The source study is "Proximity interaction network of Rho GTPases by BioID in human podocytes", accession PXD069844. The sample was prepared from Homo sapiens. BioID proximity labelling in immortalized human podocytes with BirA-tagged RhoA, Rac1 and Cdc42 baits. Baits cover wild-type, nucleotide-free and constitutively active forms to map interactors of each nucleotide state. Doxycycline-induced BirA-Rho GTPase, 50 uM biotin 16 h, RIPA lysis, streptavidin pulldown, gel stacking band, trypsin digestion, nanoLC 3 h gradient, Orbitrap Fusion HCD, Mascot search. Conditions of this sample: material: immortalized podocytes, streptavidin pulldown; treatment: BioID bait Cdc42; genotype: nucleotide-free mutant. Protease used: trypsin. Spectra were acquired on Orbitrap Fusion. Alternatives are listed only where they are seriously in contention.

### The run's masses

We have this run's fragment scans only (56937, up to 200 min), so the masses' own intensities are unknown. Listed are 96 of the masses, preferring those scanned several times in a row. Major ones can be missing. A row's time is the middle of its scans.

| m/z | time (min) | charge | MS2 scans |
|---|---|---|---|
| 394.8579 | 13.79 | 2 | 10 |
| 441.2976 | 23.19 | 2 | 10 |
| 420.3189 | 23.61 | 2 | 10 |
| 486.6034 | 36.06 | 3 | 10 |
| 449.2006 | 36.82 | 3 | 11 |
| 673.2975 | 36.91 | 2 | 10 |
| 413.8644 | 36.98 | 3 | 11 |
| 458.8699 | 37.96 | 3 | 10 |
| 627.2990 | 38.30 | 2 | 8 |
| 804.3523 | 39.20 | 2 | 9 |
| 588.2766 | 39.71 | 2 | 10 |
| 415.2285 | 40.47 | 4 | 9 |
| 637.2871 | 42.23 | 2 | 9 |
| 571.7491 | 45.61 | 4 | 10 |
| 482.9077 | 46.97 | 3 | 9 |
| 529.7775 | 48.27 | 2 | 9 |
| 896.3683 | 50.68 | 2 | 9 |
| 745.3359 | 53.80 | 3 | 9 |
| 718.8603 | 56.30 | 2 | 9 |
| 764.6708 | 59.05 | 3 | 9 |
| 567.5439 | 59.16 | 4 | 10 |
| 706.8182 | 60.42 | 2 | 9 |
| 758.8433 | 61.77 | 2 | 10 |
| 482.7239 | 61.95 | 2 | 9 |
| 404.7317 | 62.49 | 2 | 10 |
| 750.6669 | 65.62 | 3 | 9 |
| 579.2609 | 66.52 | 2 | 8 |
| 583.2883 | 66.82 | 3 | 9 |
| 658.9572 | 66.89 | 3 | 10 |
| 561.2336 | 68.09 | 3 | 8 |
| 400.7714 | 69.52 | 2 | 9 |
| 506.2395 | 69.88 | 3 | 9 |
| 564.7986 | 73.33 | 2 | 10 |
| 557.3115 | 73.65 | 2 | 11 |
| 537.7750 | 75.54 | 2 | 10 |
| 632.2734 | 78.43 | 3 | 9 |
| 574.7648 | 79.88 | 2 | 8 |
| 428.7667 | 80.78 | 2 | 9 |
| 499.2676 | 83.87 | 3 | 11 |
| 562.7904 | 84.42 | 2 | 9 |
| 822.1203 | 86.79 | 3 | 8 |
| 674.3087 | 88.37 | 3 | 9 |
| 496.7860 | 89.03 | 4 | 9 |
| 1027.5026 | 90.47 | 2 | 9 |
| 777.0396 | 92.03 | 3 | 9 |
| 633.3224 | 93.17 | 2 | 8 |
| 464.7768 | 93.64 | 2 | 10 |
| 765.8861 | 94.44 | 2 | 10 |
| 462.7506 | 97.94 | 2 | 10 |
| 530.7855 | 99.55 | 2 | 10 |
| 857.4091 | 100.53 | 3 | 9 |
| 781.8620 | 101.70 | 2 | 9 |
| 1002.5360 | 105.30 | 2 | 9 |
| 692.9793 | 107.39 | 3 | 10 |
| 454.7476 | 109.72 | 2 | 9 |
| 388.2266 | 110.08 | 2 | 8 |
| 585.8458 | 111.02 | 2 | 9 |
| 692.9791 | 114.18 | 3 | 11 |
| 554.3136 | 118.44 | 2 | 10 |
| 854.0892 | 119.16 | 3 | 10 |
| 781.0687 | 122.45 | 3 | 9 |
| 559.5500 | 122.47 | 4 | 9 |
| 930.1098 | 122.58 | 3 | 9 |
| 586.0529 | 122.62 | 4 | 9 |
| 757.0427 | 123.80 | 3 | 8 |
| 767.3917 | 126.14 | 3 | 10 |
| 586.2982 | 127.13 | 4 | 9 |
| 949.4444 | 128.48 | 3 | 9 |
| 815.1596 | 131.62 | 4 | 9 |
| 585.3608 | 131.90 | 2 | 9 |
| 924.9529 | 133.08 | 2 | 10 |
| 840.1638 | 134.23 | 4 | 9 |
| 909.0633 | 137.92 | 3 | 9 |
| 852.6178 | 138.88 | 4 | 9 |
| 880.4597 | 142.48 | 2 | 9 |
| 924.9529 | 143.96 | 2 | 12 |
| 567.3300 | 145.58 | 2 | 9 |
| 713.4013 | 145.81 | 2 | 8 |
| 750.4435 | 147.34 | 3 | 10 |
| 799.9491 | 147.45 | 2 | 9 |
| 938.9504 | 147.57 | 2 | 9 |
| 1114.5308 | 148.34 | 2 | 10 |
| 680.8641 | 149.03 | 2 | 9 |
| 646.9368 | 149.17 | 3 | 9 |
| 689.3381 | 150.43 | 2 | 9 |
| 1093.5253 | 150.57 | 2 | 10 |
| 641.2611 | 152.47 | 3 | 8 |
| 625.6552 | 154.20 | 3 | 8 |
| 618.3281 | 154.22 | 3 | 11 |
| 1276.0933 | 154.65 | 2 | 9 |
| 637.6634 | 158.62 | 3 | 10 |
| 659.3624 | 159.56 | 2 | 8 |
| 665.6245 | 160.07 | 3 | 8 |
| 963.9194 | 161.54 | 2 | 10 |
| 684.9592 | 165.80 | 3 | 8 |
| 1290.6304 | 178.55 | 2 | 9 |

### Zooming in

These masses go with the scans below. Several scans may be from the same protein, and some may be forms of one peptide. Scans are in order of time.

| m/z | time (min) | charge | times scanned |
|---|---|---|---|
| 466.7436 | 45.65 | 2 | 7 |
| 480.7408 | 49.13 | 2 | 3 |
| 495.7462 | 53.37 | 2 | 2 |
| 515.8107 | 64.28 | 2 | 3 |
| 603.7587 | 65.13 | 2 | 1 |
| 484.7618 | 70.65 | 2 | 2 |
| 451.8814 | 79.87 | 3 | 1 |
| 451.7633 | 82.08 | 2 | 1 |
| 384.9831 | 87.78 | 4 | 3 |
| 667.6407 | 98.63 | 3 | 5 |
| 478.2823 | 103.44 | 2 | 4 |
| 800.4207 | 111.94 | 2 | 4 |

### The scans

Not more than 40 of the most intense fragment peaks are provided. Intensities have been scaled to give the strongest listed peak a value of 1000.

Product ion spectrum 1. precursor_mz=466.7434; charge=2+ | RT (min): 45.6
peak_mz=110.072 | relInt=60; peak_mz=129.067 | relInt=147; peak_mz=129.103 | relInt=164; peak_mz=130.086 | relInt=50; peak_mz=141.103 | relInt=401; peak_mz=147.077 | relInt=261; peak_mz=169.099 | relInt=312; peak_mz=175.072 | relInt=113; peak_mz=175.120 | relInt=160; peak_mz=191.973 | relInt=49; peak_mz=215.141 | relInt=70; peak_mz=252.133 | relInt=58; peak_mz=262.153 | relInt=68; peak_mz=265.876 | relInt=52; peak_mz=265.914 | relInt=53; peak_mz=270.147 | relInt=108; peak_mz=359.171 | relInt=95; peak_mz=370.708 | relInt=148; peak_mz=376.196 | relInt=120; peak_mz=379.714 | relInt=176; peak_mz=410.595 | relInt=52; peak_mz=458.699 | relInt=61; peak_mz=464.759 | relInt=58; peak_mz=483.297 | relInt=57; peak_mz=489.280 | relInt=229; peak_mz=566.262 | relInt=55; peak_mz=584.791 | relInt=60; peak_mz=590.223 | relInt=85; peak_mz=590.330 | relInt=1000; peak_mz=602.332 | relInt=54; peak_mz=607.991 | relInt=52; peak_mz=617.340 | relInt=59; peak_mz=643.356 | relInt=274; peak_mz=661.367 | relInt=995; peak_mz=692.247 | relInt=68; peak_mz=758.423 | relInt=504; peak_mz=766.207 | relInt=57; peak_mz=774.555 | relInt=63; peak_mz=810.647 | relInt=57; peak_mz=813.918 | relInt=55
Call: SSPATADKR
Confidence: 99%
From: Protein Shroom3 (SHROOM3, Q8TF72)
What each peak is:
m/z 590.330: y5
m/z 661.367: y6
m/z 758.423: y7
m/z 141.103: PA-CO internal
m/z 169.099: PA internal
m/z 643.356: y6-H2O
m/z 147.077: a2
m/z 489.280: y4
m/z 379.714: y7++
m/z 175.120: y1
m/z 370.708: y7-H2O++
m/z 175.072: b2
m/z 270.147: PAT internal

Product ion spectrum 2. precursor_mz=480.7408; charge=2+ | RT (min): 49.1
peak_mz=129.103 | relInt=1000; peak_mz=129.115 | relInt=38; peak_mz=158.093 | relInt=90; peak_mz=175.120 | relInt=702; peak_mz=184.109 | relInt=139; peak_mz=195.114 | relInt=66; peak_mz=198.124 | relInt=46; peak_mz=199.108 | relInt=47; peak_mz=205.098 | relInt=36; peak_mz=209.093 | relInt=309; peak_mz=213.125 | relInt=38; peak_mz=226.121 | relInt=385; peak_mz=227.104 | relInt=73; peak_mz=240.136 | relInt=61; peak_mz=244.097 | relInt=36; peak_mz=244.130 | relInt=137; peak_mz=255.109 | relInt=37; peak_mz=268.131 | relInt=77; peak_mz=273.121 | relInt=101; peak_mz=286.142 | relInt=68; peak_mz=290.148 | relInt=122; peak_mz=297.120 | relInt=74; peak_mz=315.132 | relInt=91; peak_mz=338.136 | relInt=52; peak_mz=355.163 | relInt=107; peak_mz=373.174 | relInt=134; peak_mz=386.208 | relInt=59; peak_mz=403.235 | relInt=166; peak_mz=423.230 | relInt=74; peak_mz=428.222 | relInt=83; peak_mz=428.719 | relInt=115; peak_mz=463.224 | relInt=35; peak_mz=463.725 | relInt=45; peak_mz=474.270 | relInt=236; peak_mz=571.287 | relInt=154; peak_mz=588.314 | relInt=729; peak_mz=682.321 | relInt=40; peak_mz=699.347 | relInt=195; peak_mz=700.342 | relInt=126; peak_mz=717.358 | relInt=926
Call: DKENALDR
Confidence: 98%
From: Tropomyosin alpha-1 chain (TPM1, P09493) (or a close relative)
What each peak is:
m/z 717.358: y6
m/z 588.314: y5
m/z 175.120: y1
m/z 226.121: b2-H2O
m/z 474.270: y4
m/z 699.347: y6-H2O
m/z 403.235: y3
m/z 571.287: y5-NH3
m/z 244.130: b2
m/z 373.174: b3
m/z 290.148: y2
m/z 355.163: b3-H2O
m/z 273.121: y2-NH3
m/z 315.132: ENA internal
m/z 158.093: y1-NH3
m/z 423.230: y7++
m/z 297.120: ENA-H2O internal
m/z 227.104: b2-NH3
m/z 386.208: y3-NH3
m/z 129.115: Imm-R

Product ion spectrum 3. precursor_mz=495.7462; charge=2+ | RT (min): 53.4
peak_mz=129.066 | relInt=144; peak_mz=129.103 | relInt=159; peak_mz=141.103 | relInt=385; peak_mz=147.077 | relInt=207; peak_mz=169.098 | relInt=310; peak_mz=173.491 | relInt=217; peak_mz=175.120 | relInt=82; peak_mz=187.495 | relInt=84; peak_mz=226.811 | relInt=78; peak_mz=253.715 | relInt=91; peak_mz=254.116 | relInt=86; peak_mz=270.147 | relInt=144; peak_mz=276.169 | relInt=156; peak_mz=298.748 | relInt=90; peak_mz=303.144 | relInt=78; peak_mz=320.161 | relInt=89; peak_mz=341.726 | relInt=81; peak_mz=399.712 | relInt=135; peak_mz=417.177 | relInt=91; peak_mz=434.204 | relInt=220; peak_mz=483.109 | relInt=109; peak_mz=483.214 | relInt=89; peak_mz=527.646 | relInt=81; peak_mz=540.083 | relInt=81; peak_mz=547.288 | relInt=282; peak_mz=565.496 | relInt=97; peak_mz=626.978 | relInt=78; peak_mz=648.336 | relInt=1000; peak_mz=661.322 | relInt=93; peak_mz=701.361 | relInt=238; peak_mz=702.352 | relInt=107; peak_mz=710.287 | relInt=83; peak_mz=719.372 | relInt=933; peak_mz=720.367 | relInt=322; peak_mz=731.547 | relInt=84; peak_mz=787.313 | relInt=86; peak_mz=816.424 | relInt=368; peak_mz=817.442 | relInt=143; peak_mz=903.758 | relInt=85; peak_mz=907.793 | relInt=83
Against scan 1, this peptide measures about 58.01 Da heavier. Recurring here: scan 1's y1. Moved by the same mass: that scan's y4 to 547.288, y5 to 648.336, y6 to 719.372, y7 to 816.424.
Call: SSPATADK(+58.01)R
Confidence: 70%
From: Protein Shroom3 (SHROOM3, Q8TF72), if the peptide is right
What each peak is:
m/z 648.336: y5
m/z 719.372: y6
m/z 141.103: PA-CO internal
m/z 816.424: y7
m/z 169.098: PA internal
m/z 547.288: y4
m/z 701.361: y6-H2O
m/z 147.077: a2
m/z 270.147: PAT internal
m/z 399.712: y7-H2O++
m/z 702.352: y6-NH3
m/z 254.116: b3-H2O
m/z 175.120: y1

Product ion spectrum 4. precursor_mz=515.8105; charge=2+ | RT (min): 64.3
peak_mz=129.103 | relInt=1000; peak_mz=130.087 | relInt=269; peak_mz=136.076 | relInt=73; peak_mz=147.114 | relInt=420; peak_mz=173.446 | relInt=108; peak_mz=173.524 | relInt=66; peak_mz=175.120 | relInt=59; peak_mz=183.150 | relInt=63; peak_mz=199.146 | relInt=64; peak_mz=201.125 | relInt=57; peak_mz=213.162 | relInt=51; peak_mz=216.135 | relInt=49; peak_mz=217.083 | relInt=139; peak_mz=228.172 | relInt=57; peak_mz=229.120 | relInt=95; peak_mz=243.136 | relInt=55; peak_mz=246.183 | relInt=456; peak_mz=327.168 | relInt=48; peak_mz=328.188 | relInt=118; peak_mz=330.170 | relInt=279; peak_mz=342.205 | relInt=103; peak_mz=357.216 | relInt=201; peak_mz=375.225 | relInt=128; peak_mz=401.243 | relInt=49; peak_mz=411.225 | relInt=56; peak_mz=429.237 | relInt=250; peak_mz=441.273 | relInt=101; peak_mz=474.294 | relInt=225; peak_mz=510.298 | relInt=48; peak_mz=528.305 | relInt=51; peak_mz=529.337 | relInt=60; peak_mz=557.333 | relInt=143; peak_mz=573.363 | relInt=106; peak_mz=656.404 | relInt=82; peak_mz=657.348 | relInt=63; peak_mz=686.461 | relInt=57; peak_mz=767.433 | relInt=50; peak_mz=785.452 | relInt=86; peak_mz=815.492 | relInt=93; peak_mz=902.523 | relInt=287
Call: KSELVVEVK
Confidence: 99%
From: Cell surface glycoprotein MUC18 (MCAM, P43121)
What each peak is:
m/z 129.103: y1-H2O
m/z 246.183: y2
m/z 147.114: y1
m/z 902.523: y8
m/z 330.170: SEL internal
m/z 130.087: y1-NH3
m/z 429.237: SELV internal
m/z 474.294: y4
m/z 357.216: y3-H2O
m/z 557.333: b5
m/z 217.083: SE internal
m/z 375.225: y3
m/z 328.188: VVE internal
m/z 573.363: y5
m/z 342.205: ELV internal
m/z 441.273: ELVV internal
m/z 229.120: VE internal
m/z 815.492: y7
m/z 785.452: b7
m/z 656.404: b6
m/z 199.146: VV internal
m/z 529.337: a5
m/z 228.172: y2-H2O
m/z 201.125: VE-CO internal
m/z 243.136: EL internal
m/z 213.162: LV internal
m/z 767.433: b7-H2O
m/z 216.135: b2
m/z 327.168: b3-H2O

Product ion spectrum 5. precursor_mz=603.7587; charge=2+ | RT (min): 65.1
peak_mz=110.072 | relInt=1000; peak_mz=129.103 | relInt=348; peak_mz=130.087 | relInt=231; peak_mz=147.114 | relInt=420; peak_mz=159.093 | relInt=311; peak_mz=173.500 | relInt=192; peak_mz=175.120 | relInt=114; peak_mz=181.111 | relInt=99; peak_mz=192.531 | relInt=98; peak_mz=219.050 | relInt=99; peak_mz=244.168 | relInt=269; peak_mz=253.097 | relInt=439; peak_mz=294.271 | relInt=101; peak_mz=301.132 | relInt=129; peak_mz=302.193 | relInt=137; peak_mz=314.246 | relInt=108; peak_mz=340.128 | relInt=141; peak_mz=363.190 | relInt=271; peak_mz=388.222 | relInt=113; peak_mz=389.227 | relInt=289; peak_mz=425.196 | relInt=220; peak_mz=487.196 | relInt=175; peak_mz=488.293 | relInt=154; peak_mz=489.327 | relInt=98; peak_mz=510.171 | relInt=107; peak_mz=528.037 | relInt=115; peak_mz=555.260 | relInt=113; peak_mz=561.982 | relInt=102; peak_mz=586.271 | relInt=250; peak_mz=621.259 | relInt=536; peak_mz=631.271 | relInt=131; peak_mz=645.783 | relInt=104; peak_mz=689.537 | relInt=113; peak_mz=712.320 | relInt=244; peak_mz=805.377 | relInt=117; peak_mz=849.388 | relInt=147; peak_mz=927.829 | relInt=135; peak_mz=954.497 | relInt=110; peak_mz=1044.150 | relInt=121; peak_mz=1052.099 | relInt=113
Call: HDSFVPC(+58.01)SEK
Confidence: 99%
From: ARF GTPase-activating protein GIT1 (GIT1, Q9Y2X7)
What each peak is:
m/z 110.072: Imm-H
m/z 621.259: y5
m/z 253.097: b2
m/z 147.114: y1
m/z 129.103: y1-H2O
m/z 363.190: y3
m/z 586.271: b5
m/z 130.087: y1-NH3
m/z 425.196: y7-H2O++
m/z 487.196: b4
m/z 849.388: y7-H2O
m/z 340.128: b3

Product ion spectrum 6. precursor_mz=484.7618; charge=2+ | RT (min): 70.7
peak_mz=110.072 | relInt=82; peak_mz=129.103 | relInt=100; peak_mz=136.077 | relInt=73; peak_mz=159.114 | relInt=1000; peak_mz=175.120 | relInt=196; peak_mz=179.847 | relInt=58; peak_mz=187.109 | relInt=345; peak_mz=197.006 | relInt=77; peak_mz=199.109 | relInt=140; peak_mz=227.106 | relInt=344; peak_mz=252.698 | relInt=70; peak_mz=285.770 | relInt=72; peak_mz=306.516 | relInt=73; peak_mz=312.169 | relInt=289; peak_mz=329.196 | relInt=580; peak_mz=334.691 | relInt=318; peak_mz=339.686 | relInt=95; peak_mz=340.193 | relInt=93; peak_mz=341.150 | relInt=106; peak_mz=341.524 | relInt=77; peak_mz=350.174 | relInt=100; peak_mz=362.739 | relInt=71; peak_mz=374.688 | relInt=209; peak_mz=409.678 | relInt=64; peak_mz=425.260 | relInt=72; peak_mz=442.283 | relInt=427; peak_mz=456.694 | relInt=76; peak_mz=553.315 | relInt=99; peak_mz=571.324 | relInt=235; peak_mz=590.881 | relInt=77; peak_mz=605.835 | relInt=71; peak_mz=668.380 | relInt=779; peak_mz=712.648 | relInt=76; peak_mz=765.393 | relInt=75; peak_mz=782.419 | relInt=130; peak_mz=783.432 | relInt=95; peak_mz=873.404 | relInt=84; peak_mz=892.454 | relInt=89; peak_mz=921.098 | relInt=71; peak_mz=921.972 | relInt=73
Call: SVNPEIPGR
Confidence: 99%
From: SH3 domain-containing protein 19 (SH3D19, Q5HYK7)
What each peak is:
m/z 159.114: a2
m/z 668.380: y6
m/z 329.196: y3
m/z 442.283: y4
m/z 187.109: b2
m/z 227.106: PE internal
m/z 334.691: y6++
m/z 312.169: y3-NH3
m/z 571.324: y5
m/z 175.120: y1
m/z 199.109: PE-CO internal
m/z 782.419: y7
m/z 341.150: NPE internal
m/z 553.315: y5-H2O
m/z 765.393: y7-NH3
m/z 425.260: y4-NH3

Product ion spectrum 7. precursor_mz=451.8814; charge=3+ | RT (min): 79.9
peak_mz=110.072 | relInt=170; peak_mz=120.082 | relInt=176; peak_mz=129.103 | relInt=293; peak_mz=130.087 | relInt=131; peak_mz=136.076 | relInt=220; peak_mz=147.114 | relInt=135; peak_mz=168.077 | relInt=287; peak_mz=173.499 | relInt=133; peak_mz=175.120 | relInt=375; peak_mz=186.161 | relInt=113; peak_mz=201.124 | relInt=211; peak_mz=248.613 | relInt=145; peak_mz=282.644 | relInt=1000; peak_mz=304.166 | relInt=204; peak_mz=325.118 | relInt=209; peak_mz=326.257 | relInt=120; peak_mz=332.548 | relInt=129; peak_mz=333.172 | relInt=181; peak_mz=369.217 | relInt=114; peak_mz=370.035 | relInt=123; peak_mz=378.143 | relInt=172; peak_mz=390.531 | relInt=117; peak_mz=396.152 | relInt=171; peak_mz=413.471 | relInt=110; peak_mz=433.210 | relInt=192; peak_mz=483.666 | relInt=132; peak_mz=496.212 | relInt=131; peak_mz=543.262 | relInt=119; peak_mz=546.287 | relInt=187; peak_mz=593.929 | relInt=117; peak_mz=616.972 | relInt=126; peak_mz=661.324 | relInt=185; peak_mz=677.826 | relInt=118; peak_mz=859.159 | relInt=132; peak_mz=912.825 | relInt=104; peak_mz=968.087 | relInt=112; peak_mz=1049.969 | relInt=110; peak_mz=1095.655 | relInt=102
Call: unknown

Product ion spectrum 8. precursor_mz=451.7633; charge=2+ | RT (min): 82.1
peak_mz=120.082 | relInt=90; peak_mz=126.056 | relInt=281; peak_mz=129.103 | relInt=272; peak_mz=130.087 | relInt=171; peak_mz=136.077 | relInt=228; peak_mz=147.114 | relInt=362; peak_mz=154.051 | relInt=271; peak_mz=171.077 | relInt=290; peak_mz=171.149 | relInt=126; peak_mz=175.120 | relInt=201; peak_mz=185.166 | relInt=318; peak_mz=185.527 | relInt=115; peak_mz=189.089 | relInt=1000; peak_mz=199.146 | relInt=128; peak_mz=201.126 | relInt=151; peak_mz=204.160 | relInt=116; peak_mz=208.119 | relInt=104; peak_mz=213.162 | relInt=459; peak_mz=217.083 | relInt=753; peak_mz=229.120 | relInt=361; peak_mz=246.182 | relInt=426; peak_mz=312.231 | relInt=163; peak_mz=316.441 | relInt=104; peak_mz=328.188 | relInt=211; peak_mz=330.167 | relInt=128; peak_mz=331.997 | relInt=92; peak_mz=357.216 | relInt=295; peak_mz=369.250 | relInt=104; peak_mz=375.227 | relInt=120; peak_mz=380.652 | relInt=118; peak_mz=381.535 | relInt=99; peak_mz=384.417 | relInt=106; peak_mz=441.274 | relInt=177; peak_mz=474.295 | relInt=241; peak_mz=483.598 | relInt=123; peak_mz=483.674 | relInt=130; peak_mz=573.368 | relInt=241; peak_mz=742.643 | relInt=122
Compared with scan 4, the neutral mass is about 128.09 Da lighter. Shared peaks include scan 4's y1, y2, y3, y4 and y5.
Call: SELVVEVK
Confidence: 99%
From: Cell surface glycoprotein MUC18 (MCAM, P43121)
What each peak is:
m/z 189.089: a2
m/z 217.083: b2
m/z 213.162: LV internal
m/z 246.182: y2
m/z 147.114: y1
m/z 229.120: VE internal
m/z 185.166: LV-CO internal
m/z 357.216: y3-H2O
m/z 129.103: y1-H2O
m/z 474.295: y4
m/z 573.368: y5
m/z 328.188: VVE internal
m/z 441.274: ELVV internal
m/z 130.087: y1-NH3
m/z 312.231: LVV internal
m/z 201.126: VE-CO internal
m/z 199.146: VV internal
m/z 330.167: b3
m/z 171.149: VV-CO internal
m/z 375.227: y3

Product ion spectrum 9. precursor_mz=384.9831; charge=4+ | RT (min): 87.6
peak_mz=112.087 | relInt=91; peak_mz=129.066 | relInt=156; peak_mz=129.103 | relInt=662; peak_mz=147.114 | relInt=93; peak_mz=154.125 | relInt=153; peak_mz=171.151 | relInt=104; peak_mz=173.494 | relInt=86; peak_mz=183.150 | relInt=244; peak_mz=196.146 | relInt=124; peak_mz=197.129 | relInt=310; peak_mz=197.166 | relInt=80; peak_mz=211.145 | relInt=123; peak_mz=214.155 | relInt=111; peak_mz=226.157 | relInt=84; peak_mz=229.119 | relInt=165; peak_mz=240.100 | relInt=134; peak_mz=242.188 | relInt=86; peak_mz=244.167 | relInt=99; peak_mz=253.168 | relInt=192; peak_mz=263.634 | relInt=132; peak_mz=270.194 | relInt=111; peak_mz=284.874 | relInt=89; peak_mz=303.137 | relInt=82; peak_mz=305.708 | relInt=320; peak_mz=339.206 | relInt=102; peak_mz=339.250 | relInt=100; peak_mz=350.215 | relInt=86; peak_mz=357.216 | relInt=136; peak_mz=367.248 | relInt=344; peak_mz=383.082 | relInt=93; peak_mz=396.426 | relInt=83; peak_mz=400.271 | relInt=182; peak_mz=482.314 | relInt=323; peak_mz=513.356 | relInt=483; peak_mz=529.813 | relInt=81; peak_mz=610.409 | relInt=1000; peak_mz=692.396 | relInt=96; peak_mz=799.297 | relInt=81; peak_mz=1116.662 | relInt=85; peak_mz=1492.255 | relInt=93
Call: LKLDSEQLPLRPK
Confidence: 95%
From: CD2-associated protein (CD2AP, Q9Y5K6)
What each peak is:
m/z 610.409: y5
m/z 129.103: y1-H2O
m/z 513.356: y4
m/z 367.248: PLR internal
m/z 305.708: y5++
m/z 400.271: y3
m/z 357.216: KLD internal
m/z 339.206: QLP internal
m/z 244.167: y2
m/z 147.114: y1
m/z 112.087: Imm-R-NH3
m/z 242.188: b2
m/z 226.157: y2-H2O

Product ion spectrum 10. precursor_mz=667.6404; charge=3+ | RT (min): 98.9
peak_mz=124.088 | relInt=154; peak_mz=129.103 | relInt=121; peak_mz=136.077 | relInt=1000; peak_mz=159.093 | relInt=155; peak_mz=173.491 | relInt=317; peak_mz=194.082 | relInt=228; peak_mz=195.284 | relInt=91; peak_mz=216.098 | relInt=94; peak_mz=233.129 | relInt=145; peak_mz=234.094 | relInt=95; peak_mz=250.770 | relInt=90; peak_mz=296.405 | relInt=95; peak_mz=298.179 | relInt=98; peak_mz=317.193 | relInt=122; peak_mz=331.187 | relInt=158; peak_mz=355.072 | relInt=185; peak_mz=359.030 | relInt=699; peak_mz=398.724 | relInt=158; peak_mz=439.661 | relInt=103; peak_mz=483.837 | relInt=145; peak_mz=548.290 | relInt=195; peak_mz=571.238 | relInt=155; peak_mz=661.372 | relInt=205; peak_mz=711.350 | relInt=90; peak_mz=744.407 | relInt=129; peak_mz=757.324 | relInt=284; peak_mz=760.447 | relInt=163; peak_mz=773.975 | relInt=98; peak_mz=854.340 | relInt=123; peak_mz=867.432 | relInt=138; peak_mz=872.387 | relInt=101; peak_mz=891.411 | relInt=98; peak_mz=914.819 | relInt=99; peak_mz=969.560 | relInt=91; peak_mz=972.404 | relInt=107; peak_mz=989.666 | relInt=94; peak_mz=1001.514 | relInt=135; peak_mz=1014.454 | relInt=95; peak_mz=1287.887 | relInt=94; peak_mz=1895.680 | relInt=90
Call: no peptide assigned

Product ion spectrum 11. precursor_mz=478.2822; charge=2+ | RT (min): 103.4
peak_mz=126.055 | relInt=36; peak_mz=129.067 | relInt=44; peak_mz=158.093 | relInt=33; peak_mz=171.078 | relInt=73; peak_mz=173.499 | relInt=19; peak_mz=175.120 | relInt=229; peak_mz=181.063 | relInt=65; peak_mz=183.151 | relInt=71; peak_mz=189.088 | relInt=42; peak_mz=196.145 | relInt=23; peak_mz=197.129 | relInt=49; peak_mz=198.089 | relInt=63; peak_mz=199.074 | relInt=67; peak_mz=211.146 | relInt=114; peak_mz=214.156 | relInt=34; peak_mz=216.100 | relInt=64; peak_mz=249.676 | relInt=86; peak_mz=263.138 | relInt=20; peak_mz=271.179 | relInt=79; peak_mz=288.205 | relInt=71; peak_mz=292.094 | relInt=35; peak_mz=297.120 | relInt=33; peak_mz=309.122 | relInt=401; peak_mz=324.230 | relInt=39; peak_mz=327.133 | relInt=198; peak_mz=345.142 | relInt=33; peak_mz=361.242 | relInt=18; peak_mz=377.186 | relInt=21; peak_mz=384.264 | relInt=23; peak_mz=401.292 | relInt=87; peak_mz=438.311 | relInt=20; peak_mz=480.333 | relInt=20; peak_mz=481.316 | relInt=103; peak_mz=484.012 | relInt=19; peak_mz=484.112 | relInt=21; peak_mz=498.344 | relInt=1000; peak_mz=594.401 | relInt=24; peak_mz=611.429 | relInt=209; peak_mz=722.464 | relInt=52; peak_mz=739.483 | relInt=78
Call: LTGGEPLIR
Confidence: 75%
What each peak is:
m/z 498.344: y4
m/z 175.120: y1
m/z 211.146: PL internal
m/z 481.316: y4-NH3
m/z 401.292: y3
m/z 249.676: y4++
m/z 271.179: y2-NH3
m/z 288.205: y2
m/z 183.151: PL-CO internal
m/z 216.100: TGG internal
m/z 198.089: TGG-H2O internal
m/z 197.129: b2-H2O
m/z 324.230: PLI internal
m/z 345.142: TGGE internal
m/z 158.093: y1-NH3
m/z 384.264: y3-NH3
m/z 480.333: y4-H2O

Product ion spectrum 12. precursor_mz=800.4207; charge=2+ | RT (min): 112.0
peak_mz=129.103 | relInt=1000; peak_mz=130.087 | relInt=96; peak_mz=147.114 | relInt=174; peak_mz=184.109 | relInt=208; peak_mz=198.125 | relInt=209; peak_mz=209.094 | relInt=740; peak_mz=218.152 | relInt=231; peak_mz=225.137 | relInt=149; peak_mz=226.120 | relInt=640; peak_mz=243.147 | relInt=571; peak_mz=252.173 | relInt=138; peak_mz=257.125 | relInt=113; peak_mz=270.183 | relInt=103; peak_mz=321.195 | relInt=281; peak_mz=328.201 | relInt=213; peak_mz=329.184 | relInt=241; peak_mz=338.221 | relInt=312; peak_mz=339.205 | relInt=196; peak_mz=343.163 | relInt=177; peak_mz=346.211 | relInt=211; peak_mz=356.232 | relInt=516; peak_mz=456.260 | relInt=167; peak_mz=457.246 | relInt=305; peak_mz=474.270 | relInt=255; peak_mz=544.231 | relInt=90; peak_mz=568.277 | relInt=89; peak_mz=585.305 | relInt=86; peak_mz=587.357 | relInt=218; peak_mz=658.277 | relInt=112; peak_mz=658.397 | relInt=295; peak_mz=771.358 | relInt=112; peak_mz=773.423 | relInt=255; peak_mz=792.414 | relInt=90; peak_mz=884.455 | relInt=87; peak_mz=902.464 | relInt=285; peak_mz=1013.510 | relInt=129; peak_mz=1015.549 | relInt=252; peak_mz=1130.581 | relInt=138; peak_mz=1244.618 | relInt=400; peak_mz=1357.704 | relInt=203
Call: NKLNDLEDALQQAK
Confidence: 99%
From: Keratin, type II cytoskeletal 1 (KRT1, P04264) (or a close relative), a common contaminant
What each peak is:
m/z 129.103: y1-H2O
m/z 226.120: b2-NH3
m/z 243.147: b2
m/z 356.232: b3
m/z 1244.618: y11
m/z 338.221: b3-H2O
m/z 457.246: y4-NH3
m/z 658.397: y6
m/z 902.464: y8
m/z 474.270: y4
m/z 773.423: y7
m/z 1015.549: y9
m/z 329.184: y3-NH3
m/z 218.152: y2
m/z 587.357: y5
m/z 328.201: y3-H2O
m/z 346.211: y3
m/z 1357.704: y12
m/z 339.205: b3-NH3
m/z 343.163: LND internal
m/z 147.114: y1
m/z 456.260: y4-H2O
m/z 225.137: b2-H2O
m/z 1130.581: y10
m/z 257.125: QQ internal
m/z 130.087: y1-NH3
m/z 568.277: b5-NH3
m/z 884.455: y8-H2O
m/z 585.305: b5

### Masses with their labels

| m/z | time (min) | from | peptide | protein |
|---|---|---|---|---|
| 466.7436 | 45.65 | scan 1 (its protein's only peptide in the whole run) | SSPATADKR | SHROOM3 (rests on one peptide) |
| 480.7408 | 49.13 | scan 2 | DKENALDR | TPM1 (or a close relative) |
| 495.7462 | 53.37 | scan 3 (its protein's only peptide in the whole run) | SSPATADK(+58.01)R (uncertain) | SHROOM3, if the peptide is right (rests on one peptide) |
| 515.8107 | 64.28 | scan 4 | KSELVVEVK | MCAM |
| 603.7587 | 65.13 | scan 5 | HDSFVPC(+58.01)SEK | GIT1 |
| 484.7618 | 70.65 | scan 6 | SVNPEIPGR | SH3D19 |
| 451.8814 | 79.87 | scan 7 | unknown | - |
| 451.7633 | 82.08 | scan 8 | SELVVEVK | MCAM |
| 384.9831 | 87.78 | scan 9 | LKLDSEQLPLRPK | CD2AP |
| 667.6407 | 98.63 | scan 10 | unknown | - |
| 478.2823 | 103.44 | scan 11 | LTGGEPLIR (uncertain) | - |
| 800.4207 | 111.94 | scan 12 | NKLNDLEDALQQAK | KRT1 (or a close relative), a contaminant |

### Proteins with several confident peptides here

- Scans 4 and 8: 2 peptides of Cell surface glycoprotein MUC18 (MCAM, P43121). These scans cover residues 605-613 of its 646 residues.